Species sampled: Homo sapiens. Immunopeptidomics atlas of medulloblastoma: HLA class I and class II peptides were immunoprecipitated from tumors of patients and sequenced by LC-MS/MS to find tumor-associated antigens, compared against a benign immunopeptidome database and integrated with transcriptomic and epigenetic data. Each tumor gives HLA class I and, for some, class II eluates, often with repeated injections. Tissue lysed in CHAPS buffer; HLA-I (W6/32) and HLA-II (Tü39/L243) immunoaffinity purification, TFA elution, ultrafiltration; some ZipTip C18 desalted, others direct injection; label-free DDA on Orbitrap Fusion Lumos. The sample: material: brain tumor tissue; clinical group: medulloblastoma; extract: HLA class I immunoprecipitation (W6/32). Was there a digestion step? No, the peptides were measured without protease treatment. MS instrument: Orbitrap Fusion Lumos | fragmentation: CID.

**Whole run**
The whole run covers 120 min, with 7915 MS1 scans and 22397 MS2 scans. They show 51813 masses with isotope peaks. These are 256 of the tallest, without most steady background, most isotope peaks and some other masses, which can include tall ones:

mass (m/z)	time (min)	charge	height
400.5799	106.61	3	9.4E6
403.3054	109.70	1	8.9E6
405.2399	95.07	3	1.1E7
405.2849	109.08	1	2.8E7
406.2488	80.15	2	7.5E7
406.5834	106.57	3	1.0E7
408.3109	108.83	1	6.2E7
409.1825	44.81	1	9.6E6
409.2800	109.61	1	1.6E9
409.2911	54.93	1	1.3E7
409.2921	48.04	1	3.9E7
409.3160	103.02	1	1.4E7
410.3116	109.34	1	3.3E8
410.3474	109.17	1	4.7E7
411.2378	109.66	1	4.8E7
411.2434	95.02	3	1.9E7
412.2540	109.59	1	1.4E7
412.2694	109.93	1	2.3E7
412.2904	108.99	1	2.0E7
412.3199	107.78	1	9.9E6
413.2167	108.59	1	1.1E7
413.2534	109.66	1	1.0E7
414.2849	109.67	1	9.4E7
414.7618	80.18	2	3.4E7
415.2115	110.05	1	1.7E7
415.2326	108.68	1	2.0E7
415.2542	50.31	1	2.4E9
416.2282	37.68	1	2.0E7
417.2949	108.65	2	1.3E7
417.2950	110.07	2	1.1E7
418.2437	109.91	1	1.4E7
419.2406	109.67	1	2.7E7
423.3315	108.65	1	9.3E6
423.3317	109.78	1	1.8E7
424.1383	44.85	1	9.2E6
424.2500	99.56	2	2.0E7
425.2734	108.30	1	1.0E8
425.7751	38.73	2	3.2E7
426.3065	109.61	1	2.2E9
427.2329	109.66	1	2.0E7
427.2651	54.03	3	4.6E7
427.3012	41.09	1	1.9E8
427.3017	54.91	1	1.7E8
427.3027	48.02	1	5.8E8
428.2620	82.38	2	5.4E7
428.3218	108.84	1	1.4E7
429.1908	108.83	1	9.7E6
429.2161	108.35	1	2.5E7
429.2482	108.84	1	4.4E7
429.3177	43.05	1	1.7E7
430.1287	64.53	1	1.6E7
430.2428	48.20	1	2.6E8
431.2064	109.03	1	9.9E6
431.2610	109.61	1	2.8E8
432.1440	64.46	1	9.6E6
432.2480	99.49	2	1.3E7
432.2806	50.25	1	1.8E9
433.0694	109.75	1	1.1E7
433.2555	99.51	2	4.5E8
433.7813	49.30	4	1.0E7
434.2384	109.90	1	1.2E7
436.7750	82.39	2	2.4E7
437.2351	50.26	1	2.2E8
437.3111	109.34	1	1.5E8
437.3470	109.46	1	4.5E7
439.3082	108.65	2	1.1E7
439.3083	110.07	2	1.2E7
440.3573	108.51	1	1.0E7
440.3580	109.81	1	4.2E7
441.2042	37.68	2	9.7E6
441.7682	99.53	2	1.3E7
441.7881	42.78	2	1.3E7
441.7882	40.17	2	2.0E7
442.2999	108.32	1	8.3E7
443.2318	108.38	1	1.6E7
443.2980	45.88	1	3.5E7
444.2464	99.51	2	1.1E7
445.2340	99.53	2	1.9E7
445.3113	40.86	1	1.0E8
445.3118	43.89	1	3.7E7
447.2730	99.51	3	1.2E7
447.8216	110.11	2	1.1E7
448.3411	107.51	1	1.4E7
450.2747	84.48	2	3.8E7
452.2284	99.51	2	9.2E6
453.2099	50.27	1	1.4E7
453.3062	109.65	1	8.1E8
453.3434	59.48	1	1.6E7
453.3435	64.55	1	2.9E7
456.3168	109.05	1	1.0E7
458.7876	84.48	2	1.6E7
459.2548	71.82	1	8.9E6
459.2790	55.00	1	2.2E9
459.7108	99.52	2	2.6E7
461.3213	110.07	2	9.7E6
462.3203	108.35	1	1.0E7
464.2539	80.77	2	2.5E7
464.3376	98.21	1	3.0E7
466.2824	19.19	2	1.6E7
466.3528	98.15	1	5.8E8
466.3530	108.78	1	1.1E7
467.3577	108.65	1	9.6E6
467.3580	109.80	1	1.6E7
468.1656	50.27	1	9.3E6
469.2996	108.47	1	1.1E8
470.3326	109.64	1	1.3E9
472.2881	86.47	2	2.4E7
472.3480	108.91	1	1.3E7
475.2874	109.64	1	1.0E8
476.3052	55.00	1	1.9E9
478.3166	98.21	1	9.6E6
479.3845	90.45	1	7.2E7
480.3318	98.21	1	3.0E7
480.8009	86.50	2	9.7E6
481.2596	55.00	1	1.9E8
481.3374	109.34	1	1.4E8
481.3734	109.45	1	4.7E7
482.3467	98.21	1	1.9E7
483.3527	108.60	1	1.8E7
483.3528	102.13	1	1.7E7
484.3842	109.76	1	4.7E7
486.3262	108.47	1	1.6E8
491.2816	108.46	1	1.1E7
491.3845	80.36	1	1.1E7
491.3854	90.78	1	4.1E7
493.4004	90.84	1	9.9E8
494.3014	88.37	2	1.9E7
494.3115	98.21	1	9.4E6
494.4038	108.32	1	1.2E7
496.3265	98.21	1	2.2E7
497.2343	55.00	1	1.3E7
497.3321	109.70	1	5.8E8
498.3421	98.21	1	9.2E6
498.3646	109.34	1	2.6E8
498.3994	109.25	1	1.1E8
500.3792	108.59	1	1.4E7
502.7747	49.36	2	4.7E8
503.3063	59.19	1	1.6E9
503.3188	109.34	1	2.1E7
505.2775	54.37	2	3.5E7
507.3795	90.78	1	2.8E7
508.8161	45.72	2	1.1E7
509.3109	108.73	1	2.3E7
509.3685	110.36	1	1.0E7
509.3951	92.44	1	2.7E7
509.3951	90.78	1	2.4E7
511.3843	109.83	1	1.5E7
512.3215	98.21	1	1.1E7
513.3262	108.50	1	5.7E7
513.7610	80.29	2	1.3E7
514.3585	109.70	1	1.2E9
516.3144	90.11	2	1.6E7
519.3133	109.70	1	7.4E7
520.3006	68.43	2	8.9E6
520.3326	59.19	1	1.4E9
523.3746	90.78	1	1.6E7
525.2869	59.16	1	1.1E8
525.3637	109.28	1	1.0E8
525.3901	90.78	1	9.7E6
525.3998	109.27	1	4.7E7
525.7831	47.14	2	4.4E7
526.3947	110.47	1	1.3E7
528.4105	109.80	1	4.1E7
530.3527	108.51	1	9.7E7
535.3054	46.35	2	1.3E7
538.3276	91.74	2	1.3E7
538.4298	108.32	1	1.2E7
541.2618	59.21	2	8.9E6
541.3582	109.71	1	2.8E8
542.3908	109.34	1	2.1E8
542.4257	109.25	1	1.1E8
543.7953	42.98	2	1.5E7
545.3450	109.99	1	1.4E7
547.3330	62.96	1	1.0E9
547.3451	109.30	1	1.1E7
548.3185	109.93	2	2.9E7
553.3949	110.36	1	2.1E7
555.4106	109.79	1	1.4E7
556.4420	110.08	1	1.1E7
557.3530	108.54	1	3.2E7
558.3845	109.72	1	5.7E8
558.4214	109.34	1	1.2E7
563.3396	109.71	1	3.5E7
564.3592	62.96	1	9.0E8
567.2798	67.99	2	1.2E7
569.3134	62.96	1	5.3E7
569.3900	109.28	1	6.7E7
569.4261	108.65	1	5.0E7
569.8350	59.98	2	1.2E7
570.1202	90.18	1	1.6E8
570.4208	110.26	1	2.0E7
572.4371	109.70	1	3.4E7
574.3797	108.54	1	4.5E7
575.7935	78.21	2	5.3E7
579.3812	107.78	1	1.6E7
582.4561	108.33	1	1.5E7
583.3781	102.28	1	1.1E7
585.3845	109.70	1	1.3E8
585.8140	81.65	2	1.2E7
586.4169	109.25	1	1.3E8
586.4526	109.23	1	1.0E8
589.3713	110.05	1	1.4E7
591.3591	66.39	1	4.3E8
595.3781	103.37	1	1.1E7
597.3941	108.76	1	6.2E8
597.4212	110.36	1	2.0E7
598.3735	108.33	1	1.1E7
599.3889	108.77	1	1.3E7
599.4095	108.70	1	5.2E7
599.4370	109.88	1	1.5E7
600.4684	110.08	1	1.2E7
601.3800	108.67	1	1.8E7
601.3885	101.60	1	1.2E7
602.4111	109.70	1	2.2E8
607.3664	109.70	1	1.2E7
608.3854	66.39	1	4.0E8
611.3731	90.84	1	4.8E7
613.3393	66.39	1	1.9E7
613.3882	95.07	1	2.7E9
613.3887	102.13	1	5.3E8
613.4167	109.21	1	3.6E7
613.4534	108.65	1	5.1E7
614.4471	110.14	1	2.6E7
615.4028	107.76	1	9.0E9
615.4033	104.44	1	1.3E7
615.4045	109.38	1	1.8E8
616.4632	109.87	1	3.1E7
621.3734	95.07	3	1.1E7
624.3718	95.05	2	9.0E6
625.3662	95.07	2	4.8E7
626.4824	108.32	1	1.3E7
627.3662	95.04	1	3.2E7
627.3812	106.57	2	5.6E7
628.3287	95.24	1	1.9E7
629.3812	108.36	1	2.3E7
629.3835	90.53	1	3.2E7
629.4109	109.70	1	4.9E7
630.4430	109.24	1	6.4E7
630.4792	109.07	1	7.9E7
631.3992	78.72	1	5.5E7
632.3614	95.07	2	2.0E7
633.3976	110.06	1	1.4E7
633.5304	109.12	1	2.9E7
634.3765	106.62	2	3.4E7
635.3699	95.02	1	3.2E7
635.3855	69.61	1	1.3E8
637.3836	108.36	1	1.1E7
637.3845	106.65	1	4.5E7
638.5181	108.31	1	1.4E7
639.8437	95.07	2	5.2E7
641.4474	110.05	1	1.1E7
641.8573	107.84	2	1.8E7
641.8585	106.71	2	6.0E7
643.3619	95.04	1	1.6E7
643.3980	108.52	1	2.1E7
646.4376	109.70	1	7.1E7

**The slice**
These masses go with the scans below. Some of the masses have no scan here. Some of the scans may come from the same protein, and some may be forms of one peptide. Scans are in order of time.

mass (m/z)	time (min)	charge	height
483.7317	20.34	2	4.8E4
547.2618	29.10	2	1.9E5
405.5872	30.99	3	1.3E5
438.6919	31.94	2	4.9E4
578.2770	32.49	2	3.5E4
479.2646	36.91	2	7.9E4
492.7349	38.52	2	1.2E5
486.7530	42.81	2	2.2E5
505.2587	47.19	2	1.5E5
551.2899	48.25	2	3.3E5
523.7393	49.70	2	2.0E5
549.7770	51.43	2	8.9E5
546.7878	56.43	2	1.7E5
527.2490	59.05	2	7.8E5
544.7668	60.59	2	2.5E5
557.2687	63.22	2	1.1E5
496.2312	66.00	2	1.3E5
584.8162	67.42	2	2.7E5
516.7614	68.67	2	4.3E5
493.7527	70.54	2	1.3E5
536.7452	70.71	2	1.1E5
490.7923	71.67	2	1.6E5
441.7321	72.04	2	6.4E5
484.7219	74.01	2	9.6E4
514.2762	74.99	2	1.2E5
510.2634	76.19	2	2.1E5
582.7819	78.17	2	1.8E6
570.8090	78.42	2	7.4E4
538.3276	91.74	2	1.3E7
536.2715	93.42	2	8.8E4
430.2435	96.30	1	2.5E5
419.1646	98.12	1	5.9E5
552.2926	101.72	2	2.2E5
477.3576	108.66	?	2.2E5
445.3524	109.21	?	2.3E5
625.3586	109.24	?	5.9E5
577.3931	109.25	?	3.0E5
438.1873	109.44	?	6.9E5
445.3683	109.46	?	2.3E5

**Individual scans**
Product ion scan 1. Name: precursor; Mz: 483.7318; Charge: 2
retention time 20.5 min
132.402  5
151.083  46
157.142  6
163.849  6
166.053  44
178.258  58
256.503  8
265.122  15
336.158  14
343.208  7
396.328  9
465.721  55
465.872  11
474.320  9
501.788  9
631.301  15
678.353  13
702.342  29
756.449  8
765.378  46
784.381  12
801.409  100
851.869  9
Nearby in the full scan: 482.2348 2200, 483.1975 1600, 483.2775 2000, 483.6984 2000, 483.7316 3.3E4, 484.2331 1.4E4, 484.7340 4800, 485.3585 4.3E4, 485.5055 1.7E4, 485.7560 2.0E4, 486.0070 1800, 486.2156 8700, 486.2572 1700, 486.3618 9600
Peptide: NSSKDVAVM[+15.9949] 0.99
Source protein: Coatomer subunit alpha (COPA, P53621)
Interpreted peaks:
mz,ion
166.053,y1
265.122,y2
336.158,y3
631.301,b6
678.353,y6
702.342,b7
765.378,y7
784.381,b8-NH3
801.409,b8

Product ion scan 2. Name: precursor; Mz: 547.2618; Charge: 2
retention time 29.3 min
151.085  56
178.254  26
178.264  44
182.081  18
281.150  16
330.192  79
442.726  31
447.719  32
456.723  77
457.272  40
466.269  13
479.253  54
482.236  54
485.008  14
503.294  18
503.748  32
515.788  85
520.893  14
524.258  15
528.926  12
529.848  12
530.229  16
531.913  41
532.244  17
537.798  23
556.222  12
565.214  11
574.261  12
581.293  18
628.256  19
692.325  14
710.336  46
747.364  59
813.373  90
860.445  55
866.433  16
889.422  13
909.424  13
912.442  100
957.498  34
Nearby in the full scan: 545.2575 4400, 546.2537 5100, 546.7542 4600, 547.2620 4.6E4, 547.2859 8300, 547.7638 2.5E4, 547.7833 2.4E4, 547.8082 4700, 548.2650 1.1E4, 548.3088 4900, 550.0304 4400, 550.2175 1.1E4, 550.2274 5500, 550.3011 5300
Peptide: SPAQEDGKVY 0.99
Source protein: Hematopoietic cell signal transducer (HCST, Q9UBK5)
Interpreted peaks:
mz,ion
182.081,y1
281.150,y2
447.719,b9-H2O++
456.723,b9++
466.269,y4
503.748,y9++
581.293,y5
628.256,b6
692.325,y6-H2O
710.336,y6
813.373,b8
909.424,y8
912.442,b9

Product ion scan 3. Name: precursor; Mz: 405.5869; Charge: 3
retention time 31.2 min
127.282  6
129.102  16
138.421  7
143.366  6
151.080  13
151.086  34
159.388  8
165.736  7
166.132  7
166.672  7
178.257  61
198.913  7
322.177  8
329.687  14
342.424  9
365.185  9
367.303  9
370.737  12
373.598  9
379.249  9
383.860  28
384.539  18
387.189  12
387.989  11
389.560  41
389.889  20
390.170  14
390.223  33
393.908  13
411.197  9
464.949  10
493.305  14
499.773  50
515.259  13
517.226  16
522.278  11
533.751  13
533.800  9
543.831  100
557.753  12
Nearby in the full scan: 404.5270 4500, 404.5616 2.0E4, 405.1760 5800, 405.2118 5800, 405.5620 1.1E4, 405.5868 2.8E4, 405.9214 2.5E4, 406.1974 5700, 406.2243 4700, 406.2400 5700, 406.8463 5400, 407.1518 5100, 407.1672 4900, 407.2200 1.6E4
Peptide: unknown

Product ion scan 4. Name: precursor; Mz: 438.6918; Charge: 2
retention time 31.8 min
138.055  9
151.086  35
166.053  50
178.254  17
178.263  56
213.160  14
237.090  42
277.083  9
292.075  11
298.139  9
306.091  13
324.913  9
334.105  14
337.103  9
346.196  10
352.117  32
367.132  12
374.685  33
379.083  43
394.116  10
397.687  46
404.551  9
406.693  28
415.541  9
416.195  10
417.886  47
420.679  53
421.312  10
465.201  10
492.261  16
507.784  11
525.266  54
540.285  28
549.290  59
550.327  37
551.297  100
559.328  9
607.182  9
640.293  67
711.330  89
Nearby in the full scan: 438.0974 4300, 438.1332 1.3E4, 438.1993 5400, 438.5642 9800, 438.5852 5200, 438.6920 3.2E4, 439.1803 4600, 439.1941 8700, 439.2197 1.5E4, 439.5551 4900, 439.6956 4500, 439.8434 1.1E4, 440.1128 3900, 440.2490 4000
Peptide: APEGGLDAM[+15.9949] 0.99
Source protein: Integrin beta-2 (ITGB2, P05107)
Interpreted peaks:
mz,ion
151.086,b2-H2O
166.053,y1
237.090,y2
298.139,b3
334.105,y3-H2O
352.117,y3
406.693,parent-CH4SO++
465.201,y4
525.266,b6
640.293,b7
711.330,b8

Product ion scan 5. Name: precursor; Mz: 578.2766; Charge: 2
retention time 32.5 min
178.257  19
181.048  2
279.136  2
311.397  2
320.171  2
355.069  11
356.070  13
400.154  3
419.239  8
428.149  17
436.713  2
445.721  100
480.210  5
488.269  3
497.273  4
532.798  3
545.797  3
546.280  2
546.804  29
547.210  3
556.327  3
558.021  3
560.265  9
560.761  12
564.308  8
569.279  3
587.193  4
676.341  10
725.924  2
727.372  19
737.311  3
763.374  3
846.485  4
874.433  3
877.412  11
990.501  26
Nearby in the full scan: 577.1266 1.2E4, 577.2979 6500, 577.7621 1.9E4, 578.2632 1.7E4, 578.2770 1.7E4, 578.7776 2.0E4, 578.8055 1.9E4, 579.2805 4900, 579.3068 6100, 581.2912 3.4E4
Peptide: RYVEQSNLM[+15.9949] 0.99
Source protein: FK506-binding protein 15 (FKBP15, Q5T1M5)
Interpreted peaks:
mz,ion
279.136,y2
320.171,b2
419.239,b3
480.210,y4
676.341,b5
737.311,y6
763.374,b6
877.412,b7
990.501,b8

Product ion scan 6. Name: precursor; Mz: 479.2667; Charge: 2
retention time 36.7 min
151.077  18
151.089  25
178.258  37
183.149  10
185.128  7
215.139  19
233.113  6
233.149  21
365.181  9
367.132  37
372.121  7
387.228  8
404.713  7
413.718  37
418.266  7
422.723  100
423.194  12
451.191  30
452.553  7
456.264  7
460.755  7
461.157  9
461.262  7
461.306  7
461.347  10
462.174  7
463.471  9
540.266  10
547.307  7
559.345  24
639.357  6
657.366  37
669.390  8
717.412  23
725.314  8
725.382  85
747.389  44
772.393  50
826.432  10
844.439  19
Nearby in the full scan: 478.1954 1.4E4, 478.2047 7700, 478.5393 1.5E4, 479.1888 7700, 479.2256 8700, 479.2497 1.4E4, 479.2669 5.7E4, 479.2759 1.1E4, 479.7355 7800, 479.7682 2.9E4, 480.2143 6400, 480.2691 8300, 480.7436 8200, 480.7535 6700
Peptide: LPAEEGKTL 0.85; LPAENVTIT 0.10
Source protein: Sarcoplasmic/endoplasmic reticulum calcium ATPase 1 (ATP2A1, O14983) (or a close relative)
Interpreted peaks (best match):
mz,ion
183.149,a2
215.139,y2-H2O
233.149,y2
404.713,b8-H2O++
413.718,b8++
418.266,y4
422.723,y8++
540.266,b5
547.307,y5
725.382,b7
747.389,y7
826.432,b8
844.439,y8

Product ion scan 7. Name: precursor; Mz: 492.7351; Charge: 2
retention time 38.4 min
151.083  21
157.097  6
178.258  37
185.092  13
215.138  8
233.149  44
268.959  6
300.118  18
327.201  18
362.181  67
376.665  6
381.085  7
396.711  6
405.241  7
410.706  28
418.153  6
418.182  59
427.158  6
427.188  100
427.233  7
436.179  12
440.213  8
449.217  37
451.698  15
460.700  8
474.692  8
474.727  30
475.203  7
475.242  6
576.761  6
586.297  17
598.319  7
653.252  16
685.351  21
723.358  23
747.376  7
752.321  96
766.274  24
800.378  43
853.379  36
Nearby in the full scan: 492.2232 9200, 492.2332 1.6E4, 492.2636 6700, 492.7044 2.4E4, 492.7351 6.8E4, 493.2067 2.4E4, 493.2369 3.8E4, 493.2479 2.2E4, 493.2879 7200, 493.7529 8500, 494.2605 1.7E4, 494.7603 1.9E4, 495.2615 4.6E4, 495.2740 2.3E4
Peptide: SPDSEHVTL 0.99
Source protein: A-kinase anchor protein 9 (AKAP9, Q99996)
Interpreted peaks:
mz,ion
157.097,a2
185.092,b2
215.138,y2-H2O
233.149,y2
300.118,b3
376.665,b7++
418.182,b8-H2O++
427.188,b8++
440.213,y8-H2O++
449.217,y8++
598.319,y5
653.252,b6
685.351,y6
752.321,b7
800.378,y7

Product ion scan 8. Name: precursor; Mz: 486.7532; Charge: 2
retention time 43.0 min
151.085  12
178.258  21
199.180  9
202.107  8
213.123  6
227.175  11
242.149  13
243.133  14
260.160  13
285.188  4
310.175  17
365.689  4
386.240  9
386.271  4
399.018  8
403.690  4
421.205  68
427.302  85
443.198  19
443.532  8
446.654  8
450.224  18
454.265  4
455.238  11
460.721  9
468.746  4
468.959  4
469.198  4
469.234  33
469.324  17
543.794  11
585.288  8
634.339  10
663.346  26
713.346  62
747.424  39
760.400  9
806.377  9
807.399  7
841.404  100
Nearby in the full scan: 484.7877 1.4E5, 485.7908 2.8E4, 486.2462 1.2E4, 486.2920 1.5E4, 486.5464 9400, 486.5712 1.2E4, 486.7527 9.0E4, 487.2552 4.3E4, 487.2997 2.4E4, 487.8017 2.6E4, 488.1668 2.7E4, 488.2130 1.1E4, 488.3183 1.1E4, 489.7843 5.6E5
Peptide: IPASDTQQL 0.90
Source protein: Regulator of G-protein signaling 14 (RGS14, O43566)
Interpreted peaks:
mz,ion
242.149,y2-H2O
243.133,y2-NH3
260.160,y2
585.288,b6
713.346,b7
841.404,b8

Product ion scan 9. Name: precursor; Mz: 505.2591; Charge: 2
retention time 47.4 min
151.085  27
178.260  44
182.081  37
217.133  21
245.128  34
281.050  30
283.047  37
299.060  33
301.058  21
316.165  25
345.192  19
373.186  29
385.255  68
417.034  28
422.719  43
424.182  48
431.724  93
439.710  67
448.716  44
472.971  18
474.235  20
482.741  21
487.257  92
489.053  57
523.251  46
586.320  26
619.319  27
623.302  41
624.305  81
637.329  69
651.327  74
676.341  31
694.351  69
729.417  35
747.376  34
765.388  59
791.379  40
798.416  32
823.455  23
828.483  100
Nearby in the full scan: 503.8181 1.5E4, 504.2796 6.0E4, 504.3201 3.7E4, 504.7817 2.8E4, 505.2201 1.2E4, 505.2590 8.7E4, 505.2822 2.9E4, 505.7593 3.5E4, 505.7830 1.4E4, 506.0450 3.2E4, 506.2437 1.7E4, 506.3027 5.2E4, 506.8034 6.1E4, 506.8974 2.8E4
Peptide: FPAGPPSHSL 0.99
Source protein: Peptidyl-prolyl cis-trans isomerase FKBP10 (FKBP10, Q96AY3)
Interpreted peaks:
mz,ion
217.133,a2
245.128,b2
316.165,b3
345.192,a4
373.186,b4
422.719,y9-H2O++
431.724,y9++
439.710,b9++
619.319,y6-H2O
637.329,y6
676.341,y7-H2O
694.351,y7
747.376,y8-H2O
765.388,y8
791.379,b8

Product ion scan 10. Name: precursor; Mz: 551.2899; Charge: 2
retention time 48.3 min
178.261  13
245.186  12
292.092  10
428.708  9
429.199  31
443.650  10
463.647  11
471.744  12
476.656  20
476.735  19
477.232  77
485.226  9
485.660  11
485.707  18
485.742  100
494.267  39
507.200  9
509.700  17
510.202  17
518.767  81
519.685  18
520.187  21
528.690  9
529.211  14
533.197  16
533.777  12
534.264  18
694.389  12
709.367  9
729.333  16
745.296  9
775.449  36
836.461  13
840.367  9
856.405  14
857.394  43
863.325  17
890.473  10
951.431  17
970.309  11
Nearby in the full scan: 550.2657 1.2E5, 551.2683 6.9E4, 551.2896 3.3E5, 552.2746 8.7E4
Peptide: NPDM[+15.9949]RVQIL 0.99
Source protein: ATP-citrate synthase (ACLY, P53396)
Interpreted peaks:
mz,ion
245.186,y2
429.199,b7++
476.735,b8-H2O++
477.232,b8-NH3++
485.742,b8++
494.267,y8++
729.333,b6
775.449,y6
840.367,b7-NH3
857.394,b7
890.473,y7

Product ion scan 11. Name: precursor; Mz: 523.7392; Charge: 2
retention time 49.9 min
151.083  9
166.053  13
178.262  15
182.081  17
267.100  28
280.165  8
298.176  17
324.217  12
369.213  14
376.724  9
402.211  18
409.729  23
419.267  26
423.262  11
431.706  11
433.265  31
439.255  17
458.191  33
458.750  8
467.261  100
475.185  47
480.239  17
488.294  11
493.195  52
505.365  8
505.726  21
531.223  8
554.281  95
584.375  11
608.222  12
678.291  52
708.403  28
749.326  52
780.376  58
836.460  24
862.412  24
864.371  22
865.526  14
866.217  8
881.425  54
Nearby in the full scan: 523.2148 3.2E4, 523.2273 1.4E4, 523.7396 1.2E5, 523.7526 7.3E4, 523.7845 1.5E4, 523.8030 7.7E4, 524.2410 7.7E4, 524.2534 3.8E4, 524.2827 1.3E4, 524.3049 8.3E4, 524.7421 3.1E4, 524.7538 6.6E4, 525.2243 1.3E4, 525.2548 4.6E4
Peptide: LPEVDPETM[+15.9949] 0.99
Source protein: Dihydropyrimidine dehydrogenase [NADP(+)] (DPYD, Q12882)
Interpreted peaks:
mz,ion
166.053,y1
267.100,y2
439.255,b4
475.185,y4-H2O
493.195,y4
554.281,b5
608.222,y5
780.376,b7
881.425,b8

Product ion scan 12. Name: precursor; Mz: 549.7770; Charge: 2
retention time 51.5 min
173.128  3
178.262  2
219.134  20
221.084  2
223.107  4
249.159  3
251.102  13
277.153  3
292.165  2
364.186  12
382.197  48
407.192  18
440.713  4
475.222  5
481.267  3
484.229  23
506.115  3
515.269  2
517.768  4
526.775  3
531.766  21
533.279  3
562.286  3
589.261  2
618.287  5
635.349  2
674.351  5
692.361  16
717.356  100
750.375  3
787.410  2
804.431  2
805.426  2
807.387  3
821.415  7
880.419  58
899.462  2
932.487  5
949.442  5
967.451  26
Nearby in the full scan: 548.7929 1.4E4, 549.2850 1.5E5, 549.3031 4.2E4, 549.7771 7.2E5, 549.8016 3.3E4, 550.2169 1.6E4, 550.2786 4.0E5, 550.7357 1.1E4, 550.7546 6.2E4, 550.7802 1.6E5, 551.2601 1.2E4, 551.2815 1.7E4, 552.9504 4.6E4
Peptide: KYDPNVYSI 0.99
Source protein: Integrin alpha-V (ITGAV, P06756)
Interpreted peaks:
mz,ion
219.134,y2
223.107,internal-YS-CO
251.102,internal-YS
292.165,b2
364.186,y3-H2O
382.197,y3
407.192,b3
440.713,b7++
475.222,b8-H2O++
481.267,y4
484.229,b8++
618.287,b5
674.351,y6-H2O
692.361,y6
717.356,b6
807.387,y7
880.419,b7
949.442,b8-H2O
967.451,b8
Probable second peptide in the scan: LYADVGGKQF (2+), giving b2 277.153, b5 562.286, y6 635.349, y7 750.375, y8 821.415, b9 932.487

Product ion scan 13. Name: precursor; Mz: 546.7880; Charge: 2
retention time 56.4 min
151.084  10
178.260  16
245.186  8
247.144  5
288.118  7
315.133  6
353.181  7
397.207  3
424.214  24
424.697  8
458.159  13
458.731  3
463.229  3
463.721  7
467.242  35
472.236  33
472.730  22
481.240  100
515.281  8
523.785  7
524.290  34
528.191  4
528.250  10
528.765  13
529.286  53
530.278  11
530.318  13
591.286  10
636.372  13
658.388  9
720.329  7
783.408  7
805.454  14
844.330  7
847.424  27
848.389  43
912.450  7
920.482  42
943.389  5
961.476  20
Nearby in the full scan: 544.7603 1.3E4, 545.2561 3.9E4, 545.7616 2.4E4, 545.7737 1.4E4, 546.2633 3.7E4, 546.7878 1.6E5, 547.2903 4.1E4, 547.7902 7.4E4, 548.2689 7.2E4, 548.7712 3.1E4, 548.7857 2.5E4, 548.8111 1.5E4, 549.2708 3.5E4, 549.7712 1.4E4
Peptide: TADFREQIL 0.99
Source protein: Ras-related protein Ral-A (RALA, P11233)
Interpreted peaks:
mz,ion
245.186,y2
288.118,b3
424.697,b7++
472.236,b8-H2O++
472.730,b8-NH3++
481.240,b8++
591.286,b5
658.388,y5
720.329,b6
805.454,y6
848.389,b7
920.482,y7
961.476,b8

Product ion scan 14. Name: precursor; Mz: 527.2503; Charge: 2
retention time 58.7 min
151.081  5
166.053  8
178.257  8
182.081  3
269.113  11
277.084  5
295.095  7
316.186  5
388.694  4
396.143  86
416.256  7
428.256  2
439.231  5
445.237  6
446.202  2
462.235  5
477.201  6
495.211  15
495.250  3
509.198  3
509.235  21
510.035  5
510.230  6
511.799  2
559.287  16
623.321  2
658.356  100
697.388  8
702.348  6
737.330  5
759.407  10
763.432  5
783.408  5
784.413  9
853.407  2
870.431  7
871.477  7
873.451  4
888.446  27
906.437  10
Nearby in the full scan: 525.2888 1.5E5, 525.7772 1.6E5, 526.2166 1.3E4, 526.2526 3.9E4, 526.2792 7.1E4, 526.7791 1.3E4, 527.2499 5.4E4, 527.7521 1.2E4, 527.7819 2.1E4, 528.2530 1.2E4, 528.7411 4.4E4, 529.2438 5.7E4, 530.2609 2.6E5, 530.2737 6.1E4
Peptide: FPSNLVTEM[+15.9949] 0.99
Source protein: Solute carrier family 38 member 10 (SLC38A10, Q9HBR0)
Interpreted peaks:
mz,ion
166.053,y1
277.084,y2-H2O
295.095,y2
396.143,y3
446.202,b4
477.201,y4-H2O
495.211,y4
495.250,parent-CH4SO++
559.287,b5
658.356,b6
759.407,b7
870.431,b8-H2O
888.446,b8

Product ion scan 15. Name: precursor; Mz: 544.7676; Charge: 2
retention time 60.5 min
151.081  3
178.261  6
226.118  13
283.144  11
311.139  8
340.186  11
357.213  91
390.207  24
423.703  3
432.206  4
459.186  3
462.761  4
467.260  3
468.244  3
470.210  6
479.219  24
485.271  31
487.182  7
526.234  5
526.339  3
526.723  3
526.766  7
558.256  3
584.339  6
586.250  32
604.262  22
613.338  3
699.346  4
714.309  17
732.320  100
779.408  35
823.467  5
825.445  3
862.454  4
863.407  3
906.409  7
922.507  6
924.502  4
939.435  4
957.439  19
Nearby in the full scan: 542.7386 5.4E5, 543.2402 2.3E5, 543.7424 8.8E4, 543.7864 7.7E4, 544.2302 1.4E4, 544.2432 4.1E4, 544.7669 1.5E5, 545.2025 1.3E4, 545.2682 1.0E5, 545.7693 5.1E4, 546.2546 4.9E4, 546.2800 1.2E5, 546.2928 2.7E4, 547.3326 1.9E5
Peptide: EPDYVQPQL 0.99
Source protein: PHD finger protein 12 (PHF12, Q96QT6)
Interpreted peaks:
mz,ion
226.118,internal-QP
340.186,y3-NH3
357.213,y3
467.260,y4-H2O
468.244,y4-NH3
485.271,y4
487.182,b4-H2O
584.339,y5
586.250,b5-H2O
604.262,b5
714.309,b6-H2O
732.320,b6
957.439,b8

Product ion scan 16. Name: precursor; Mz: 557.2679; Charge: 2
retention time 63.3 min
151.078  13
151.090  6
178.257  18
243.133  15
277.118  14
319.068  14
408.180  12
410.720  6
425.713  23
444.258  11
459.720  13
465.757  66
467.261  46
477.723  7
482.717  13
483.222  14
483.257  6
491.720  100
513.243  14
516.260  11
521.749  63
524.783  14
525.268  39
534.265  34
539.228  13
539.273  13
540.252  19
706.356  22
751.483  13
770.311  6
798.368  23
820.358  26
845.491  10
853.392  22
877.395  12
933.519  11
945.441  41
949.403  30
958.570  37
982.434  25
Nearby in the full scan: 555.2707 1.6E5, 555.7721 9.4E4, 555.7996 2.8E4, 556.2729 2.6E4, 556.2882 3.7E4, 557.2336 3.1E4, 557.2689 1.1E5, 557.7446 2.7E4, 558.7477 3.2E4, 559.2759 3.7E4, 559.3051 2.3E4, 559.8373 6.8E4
Peptide: APFKFDM[+15.9949]EL 0.99
Source protein: Mitogen-activated protein kinase 1 (MAPK1, P28482)
Interpreted peaks:
mz,ion
243.133,y2-H2O
408.180,y3
444.258,b4
482.717,b8-H2O++
483.222,b8-H2O++ 13C
491.720,b8++
521.749,y8++
525.268,parent-CH4SO++
706.356,b6
798.368,y6
853.392,b7
945.441,y7
982.434,b8

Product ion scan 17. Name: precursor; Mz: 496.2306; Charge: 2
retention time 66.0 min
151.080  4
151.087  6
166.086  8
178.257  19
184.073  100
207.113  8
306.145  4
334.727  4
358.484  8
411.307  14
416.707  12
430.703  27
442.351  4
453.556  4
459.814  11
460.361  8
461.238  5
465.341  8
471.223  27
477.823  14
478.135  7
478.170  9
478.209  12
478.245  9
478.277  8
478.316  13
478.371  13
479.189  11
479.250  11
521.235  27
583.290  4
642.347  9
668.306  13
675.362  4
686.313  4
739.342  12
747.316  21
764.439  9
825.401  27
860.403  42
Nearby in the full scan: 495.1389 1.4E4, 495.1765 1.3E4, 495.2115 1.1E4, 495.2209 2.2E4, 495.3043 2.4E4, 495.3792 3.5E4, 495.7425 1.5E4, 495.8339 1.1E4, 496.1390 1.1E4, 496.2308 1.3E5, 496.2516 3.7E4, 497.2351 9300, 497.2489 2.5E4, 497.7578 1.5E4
Peptide: AYASQFGTF 0.99
Source protein: Myotubularin-related protein 9 (MTMR9, Q96QG7)
Interpreted peaks:
mz,ion
166.086,y1
207.113,a2
306.145,b3
471.223,y4
521.235,b5
668.306,b6
686.313,y6
739.342,y7-H2O

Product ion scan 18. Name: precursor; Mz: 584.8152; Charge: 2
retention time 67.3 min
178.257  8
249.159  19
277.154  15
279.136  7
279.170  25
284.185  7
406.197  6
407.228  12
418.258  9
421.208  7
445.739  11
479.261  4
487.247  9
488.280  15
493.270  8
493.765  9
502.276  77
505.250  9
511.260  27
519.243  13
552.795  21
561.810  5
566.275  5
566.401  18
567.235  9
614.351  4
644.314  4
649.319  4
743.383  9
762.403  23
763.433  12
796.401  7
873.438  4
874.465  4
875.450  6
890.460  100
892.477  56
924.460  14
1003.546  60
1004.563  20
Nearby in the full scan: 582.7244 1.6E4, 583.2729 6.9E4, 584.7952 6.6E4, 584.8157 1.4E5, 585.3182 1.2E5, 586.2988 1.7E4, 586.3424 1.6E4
Peptide: LYEKDIQLF 0.99
Source protein: AKT-interacting protein (AKTIP, Q9H8T0)
Interpreted peaks:
mz,ion
249.159,a2
277.154,b2
279.170,y2
406.197,b3
407.228,y3
421.208,internal-YEK
445.739,b7++
493.270,b8-H2O++
493.765,b8-NH3++
502.276,b8++
649.319,b5
762.403,b6
763.433,y6
873.438,b7-NH3
874.465,y7-H2O
875.450,y7-NH3
890.460,b7
892.477,y7
1003.546,b8
Probable second peptide in the scan: FPQDRVFM[+15.9949]L (2+), giving y2 279.136, b5 644.314, b6 743.383, y6 796.401, y7 924.460

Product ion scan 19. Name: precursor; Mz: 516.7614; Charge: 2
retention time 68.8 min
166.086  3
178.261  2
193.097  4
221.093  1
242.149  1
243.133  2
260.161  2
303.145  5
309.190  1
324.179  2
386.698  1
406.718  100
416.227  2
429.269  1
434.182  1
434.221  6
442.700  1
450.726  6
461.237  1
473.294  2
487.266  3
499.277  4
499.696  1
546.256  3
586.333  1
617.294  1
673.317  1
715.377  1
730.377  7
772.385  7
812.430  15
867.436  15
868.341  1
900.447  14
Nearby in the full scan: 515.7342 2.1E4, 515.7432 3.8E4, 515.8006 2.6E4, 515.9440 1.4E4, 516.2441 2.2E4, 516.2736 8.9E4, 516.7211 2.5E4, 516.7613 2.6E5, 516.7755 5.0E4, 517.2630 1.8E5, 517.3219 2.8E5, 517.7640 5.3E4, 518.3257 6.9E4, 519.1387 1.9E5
Peptide: GYPEVALHF 0.99
Source protein: Coatomer subunit alpha (COPA, P53621)
Interpreted peaks:
mz,ion
166.086,y1
193.097,a2
221.093,b2
303.145,y2
406.718,y7++
416.227,y3
434.221,b8++
487.266,y4
546.256,b5
586.333,y5
617.294,b6
715.377,y6
730.377,b7
812.430,y7
867.436,b8

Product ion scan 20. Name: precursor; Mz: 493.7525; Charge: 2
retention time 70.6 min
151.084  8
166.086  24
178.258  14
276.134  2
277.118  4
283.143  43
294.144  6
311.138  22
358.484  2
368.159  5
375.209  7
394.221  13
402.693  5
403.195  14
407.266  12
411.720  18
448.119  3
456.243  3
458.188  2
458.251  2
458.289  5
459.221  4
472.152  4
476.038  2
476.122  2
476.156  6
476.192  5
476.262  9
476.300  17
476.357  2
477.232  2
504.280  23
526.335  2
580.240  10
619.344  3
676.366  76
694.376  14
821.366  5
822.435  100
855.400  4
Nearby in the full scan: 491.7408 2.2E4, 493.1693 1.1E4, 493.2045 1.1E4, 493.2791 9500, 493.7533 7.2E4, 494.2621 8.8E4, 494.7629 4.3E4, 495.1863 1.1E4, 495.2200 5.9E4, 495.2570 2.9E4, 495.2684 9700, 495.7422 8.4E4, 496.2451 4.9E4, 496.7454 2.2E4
Peptide: YFGPDFKL 0.95
Source protein: Histone deacetylase 1 (HDAC1, Q13547) (or a close relative)
Interpreted peaks:
mz,ion
283.143,a2
311.138,b2
368.159,b3
407.266,y3
504.280,y4-H2O
580.240,b5
619.344,y5
676.366,y6
855.400,b7

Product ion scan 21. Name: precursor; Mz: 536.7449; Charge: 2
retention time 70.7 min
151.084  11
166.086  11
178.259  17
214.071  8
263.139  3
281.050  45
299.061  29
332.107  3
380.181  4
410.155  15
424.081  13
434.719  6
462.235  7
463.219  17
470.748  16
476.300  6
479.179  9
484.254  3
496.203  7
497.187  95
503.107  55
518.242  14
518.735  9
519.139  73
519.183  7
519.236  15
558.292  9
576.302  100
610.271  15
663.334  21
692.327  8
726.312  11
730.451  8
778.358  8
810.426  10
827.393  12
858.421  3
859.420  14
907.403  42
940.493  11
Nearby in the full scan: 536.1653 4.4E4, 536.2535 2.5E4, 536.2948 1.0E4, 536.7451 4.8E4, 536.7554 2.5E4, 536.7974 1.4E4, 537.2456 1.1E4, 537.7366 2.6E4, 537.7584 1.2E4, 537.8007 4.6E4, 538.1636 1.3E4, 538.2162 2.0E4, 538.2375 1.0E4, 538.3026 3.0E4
Peptide: FVSEISDEF 0.99
Source protein: Coatomer subunit gamma-2 (COPG2, Q9UBF2)
Interpreted peaks:
mz,ion
166.086,y1
332.107,internal-SDE
410.155,y3
463.219,b4
479.179,y4-H2O
497.187,y4
558.292,b5-H2O
576.302,b5
610.271,y5
663.334,b6
778.358,b7
907.403,b8

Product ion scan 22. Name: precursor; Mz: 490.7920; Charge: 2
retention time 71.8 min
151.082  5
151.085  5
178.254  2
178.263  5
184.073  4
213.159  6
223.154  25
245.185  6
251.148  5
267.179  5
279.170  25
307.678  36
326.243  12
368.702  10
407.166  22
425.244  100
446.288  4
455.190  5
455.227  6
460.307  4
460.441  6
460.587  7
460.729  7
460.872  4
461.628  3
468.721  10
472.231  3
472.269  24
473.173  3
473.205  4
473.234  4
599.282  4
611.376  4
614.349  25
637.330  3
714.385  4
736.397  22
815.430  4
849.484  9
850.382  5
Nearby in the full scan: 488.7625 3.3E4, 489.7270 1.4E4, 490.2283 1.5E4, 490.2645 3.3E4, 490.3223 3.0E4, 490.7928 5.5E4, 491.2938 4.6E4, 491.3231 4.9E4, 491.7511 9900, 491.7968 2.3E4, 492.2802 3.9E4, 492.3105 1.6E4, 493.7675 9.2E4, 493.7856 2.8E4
Peptide: HIGVTEVLL 0.70; none of these 0.30
Source protein: N-acetylglucosamine-1-phosphotransferase subunits alpha/beta (GNPTAB, Q3T906), if the peptide is right
Interpreted peaks:
mz,ion
213.159,internal-VL
223.154,a2
245.185,y2
251.148,b2
326.243,y3-H2O
368.702,b7++
425.244,b8++
637.330,b6
736.397,b7
849.484,b8

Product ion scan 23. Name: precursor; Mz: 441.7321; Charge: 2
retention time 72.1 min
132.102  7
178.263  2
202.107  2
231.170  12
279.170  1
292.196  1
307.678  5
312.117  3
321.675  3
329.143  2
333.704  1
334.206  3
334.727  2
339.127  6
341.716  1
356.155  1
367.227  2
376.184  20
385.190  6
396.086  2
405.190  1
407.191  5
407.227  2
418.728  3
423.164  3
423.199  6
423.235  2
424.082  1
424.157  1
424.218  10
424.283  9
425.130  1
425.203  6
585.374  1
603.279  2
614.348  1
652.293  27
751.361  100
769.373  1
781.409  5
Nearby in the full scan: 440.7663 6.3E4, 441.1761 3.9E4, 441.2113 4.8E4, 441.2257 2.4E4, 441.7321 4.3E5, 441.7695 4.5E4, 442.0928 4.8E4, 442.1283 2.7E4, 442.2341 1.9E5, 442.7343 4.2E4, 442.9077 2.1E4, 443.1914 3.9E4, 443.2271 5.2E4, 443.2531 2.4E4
Peptide: IPGPGDDVL 0.80; none of these 0.20
Source protein: Fibrocystin (PKHD1, P08F94), if the peptide is right
Interpreted peaks:
mz,ion
132.102,y1
231.170,y2
652.293,b7
751.361,b8
769.373,y8

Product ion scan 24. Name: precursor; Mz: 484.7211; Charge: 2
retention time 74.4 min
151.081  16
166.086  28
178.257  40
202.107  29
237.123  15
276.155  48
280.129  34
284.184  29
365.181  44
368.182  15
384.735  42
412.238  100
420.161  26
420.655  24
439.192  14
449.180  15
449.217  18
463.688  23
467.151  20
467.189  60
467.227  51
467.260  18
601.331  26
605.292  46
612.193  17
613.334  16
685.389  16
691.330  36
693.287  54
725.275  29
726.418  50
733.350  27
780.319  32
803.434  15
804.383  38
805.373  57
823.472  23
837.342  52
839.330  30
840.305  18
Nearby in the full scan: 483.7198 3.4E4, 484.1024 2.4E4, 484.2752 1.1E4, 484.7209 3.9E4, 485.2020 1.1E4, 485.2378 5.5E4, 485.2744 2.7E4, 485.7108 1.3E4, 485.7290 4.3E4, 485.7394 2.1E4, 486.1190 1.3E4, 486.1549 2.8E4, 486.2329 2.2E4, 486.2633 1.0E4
Peptide: FPDEGFSGL 0.75; GSSAMASTSGL 0.05; none of these 0.20
Source protein: Protein-arginine deiminase type-2 (PADI2, Q9Y2J8), if the peptide is right
Interpreted peaks (best match):
mz,ion
276.155,y3
693.287,b6
780.319,b7
837.342,b8
Probable second peptide in the scan: TFDAGLQAF (2+), giving y1 166.086, y2 237.123, y3 365.181, b6 605.292, b7 733.350, b8 804.383

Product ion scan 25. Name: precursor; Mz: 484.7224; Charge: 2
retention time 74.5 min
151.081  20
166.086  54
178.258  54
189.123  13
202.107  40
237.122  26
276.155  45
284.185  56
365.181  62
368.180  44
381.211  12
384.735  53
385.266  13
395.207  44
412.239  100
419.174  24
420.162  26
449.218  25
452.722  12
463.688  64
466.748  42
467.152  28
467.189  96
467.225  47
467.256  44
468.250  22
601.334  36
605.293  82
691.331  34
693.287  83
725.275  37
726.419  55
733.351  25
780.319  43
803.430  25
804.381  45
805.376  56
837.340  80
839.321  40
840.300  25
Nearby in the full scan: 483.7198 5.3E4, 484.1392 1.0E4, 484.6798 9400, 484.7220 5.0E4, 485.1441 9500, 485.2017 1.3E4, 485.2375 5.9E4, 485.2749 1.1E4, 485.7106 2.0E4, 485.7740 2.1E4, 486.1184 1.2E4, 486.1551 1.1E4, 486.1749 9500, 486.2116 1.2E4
Peptide: FPDEGFSGL 0.80; none of these 0.20
Source protein: Protein-arginine deiminase type-2 (PADI2, Q9Y2J8), if the peptide is right
Interpreted peaks:
mz,ion
189.123,y2
276.155,y3
693.287,b6
780.319,b7
837.340,b8

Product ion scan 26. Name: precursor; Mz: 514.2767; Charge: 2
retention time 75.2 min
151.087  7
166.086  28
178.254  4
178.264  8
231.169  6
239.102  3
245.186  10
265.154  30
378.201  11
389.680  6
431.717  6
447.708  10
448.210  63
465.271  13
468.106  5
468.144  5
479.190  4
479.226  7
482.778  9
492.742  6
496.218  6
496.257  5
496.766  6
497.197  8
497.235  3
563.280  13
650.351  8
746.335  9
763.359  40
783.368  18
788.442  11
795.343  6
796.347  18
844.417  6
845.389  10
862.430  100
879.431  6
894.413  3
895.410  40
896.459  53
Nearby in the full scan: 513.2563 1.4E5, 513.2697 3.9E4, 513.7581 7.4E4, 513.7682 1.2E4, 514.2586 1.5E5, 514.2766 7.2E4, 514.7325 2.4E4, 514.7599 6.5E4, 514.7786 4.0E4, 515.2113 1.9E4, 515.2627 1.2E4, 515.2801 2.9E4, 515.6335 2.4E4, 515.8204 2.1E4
Peptide: TYIGQGYII 0.99
Source protein: Peptidyl-prolyl cis-trans isomerase FKBP10 (FKBP10, Q96AY3)
Interpreted peaks:
mz,ion
245.186,y2
378.201,b3
465.271,y4
563.280,b5
650.351,y6
783.368,b7
879.431,b8-NH3
896.459,b8

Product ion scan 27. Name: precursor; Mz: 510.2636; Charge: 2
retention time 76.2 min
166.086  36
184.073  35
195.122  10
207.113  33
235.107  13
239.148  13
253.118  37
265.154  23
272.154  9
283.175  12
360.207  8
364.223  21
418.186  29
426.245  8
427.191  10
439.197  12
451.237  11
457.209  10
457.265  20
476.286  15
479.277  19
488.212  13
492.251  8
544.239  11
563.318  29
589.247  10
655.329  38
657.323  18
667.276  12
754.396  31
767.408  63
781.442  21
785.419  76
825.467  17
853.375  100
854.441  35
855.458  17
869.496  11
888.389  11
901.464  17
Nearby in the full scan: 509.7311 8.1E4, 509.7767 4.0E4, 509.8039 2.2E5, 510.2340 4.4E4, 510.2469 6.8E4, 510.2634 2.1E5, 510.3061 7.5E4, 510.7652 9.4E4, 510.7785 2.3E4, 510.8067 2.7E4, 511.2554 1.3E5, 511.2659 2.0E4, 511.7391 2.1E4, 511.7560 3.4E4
Peptide: SFKLSGFSF 0.99
Source protein: Myristoylated alanine-rich C-kinase substrate (MARCKS, P29966)
Interpreted peaks:
mz,ion
166.086,y1
207.113,a2
235.107,b2
253.118,y2
439.197,y4-H2O
457.209,y4
476.286,b4
544.239,y5
563.318,b5
657.323,y6
767.408,b7
785.419,y7
854.441,b8

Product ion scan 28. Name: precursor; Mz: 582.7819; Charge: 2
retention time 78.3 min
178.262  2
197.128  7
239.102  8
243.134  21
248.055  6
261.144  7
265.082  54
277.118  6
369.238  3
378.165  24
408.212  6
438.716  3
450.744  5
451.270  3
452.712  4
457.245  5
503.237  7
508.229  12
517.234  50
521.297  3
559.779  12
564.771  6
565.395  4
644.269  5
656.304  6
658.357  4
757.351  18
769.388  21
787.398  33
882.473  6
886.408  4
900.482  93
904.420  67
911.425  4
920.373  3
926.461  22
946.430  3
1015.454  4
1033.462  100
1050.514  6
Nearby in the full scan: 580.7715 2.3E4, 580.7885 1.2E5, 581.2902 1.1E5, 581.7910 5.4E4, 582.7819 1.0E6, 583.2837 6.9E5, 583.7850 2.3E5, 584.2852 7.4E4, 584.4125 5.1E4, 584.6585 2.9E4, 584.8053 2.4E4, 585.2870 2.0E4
Peptide: TFEELHFEI 0.50; TFEEHLFEI 0.50
Source protein: Caspase-8 (CASP8, Q14790), if the peptide is right
Interpreted peaks (best match):
mz,ion
243.134,y2-H2O
261.144,y2
277.118,internal-FE
378.165,b3
408.212,y3
452.712,b7++
508.229,b8-H2O++
517.234,b8++
658.357,y5
757.351,b6
769.388,y6-H2O
787.398,y6
886.408,b7-H2O
904.420,b7
1015.454,b8-H2O
1033.462,b8

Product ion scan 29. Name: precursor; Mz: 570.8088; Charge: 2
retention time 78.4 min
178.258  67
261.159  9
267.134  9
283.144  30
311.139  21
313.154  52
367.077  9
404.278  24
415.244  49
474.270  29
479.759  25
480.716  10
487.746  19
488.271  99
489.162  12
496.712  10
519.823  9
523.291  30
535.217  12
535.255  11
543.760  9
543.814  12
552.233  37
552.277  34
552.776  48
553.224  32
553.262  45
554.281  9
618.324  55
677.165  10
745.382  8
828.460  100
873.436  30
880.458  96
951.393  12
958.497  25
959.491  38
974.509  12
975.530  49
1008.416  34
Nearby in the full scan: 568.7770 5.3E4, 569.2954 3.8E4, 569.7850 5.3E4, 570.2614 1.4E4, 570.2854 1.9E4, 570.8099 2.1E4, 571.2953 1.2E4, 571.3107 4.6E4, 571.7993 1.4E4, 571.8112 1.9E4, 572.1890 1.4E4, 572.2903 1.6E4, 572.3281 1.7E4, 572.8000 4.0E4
Peptide: LFKNDPLFF 0.99
Source protein: Serine beta-lactamase-like protein LACTB, mitochondrial (LACTB, P83111)
Interpreted peaks:
mz,ion
261.159,b2
313.154,y2
479.759,b8-NH3++
488.271,b8++
523.291,y4
618.324,b5
828.460,b7
880.458,y7
958.497,b8-NH3
975.530,b8

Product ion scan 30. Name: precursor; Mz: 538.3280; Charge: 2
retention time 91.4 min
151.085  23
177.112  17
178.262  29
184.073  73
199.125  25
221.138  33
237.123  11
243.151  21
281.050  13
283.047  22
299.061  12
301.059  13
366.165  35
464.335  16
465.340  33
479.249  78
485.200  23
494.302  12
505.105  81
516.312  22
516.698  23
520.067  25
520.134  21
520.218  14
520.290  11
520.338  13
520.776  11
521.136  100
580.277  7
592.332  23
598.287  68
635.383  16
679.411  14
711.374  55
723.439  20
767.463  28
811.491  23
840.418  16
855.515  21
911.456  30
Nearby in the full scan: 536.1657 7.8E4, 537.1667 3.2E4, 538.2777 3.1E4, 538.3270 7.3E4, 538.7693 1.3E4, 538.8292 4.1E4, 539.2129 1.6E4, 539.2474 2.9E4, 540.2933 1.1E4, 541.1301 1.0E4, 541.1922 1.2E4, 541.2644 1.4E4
Peptide: RITLLDVVF 0.30; KNLKRNRF 0.10; none of these 0.60
Source protein: Collagen alpha-5(VI) chain (COL6A5, A8TX70), if the peptide is right
Interpreted peaks (best match):
mz,ion
479.249,y4
592.332,y5
811.491,b7
Probable second peptide in the scan: SYAYILEAF (2+), giving y2 237.123, y3 366.165, b4 485.200, b5 598.287, b6 711.374, b7 840.418, b8 911.456

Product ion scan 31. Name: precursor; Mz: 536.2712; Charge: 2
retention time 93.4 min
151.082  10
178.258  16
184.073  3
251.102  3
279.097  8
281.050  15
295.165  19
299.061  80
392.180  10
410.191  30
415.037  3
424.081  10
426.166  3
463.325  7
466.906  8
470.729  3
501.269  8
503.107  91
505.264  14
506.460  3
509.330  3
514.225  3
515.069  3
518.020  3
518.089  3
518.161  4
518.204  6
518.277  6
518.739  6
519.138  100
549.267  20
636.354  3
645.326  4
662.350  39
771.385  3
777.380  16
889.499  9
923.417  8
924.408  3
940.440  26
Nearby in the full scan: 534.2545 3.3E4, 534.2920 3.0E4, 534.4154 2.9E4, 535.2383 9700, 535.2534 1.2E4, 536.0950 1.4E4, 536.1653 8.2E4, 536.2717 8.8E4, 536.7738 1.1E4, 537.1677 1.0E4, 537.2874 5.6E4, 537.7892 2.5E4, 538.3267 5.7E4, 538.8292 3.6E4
Peptide: TYGNLLDYL 0.99
Source protein: Tyrosine-protein kinase ABL1 (ABL1, P00519)
Interpreted peaks:
mz,ion
295.165,y2
392.180,y3-H2O
410.191,y3
505.264,y4-H2O
549.267,b5
636.354,y5
645.326,b6-NH3
662.350,b6
777.380,b7
923.417,b8-NH3
940.440,b8

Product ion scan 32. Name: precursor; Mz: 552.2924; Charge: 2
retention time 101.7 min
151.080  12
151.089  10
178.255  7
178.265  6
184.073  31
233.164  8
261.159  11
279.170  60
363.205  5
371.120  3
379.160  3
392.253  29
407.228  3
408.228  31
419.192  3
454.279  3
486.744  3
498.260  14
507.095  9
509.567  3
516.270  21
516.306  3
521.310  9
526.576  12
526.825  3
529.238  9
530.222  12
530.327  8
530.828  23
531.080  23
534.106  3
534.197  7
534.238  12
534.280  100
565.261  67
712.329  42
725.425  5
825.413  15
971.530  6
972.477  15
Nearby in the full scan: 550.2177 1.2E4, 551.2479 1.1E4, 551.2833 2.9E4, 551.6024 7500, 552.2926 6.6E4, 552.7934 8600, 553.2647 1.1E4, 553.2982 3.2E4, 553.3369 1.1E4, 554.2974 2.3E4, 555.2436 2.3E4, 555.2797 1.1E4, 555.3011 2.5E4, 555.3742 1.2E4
Peptide: SYQSVFLFL 0.99
Source protein: Integral membrane protein GPR137B (GPR137B, O60478)
Interpreted peaks:
mz,ion
261.159,y2-H2O
279.170,y2
379.160,b3
392.253,y3
408.228,internal-FLF
521.310,y4-H2O
565.261,b5
712.329,b6
725.425,y6
825.413,b7
972.477,b8

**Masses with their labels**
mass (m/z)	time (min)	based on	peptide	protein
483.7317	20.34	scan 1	NSSKDVAVM[+15.9949]	COPA
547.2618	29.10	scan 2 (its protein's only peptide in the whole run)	SPAQEDGKVY	HCST (rests on one peptide)
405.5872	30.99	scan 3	unknown	-
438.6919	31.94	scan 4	APEGGLDAM[+15.9949]	ITGB2
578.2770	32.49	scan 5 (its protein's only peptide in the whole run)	RYVEQSNLM[+15.9949]	FKBP15 (rests on one peptide)
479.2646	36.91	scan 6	LPAEEGKTL	ATP2A1 (or a close relative)
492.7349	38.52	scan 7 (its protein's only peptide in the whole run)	SPDSEHVTL	AKAP9 (rests on one peptide)
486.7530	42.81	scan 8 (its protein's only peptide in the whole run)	IPASDTQQL	RGS14 (rests on one peptide)
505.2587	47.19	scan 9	FPAGPPSHSL	FKBP10
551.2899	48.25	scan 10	NPDM[+15.9949]RVQIL	ACLY
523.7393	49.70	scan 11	LPEVDPETM[+15.9949]	DPYD
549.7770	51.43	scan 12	KYDPNVYSI	ITGAV
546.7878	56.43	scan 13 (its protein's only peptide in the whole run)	TADFREQIL	RALA (rests on one peptide)
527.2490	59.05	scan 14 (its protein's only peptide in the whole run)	FPSNLVTEM[+15.9949]	SLC38A10 (rests on one peptide)
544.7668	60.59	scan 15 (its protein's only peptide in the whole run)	EPDYVQPQL	PHF12 (rests on one peptide)
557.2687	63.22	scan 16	APFKFDM[+15.9949]EL	MAPK1
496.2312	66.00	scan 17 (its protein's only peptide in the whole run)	AYASQFGTF	MTMR9 (rests on one peptide)
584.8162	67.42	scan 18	LYEKDIQLF	AKTIP
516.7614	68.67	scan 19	GYPEVALHF	COPA
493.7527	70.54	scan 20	YFGPDFKL	HDAC1 (or a close relative)
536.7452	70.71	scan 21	FVSEISDEF	COPG2
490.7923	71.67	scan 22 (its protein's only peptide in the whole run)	HIGVTEVLL (uncertain)	GNPTAB, if the peptide is right (rests on one peptide)
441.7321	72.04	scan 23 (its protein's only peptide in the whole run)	IPGPGDDVL (uncertain)	PKHD1, if the peptide is right (rests on one peptide)
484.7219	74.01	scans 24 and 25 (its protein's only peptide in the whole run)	FPDEGFSGL (uncertain)	PADI2, if the peptide is right (rests on one peptide)
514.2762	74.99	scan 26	TYIGQGYII	FKBP10
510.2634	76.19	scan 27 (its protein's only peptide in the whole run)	SFKLSGFSF	MARCKS (rests on one peptide)
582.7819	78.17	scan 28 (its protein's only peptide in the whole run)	TFEELHFEI (uncertain)	CASP8, if the peptide is right (rests on one peptide)
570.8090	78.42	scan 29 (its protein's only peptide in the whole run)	LFKNDPLFF	LACTB (rests on one peptide)
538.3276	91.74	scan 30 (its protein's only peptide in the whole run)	RITLLDVVF (only a guess)	COL6A5, if the peptide is right (rests on one peptide)
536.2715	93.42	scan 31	TYGNLLDYL	ABL1
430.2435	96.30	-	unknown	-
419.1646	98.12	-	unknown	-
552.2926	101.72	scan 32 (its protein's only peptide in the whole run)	SYQSVFLFL	GPR137B (rests on one peptide)
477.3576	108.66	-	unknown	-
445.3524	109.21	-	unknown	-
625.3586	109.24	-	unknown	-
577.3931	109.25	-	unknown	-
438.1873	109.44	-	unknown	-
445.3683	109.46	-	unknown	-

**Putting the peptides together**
- Scans 1 and 19: 2 peptides of Coatomer subunit alpha (COPA, P53621). These scans cover residues 347-355 and 633-641 of its 1224 residues.
- Scans 9 and 26: 2 peptides of Peptidyl-prolyl cis-trans isomerase FKBP10 (FKBP10, Q96AY3). These scans cover residues 2-11 and 315-323 of its 582 residues.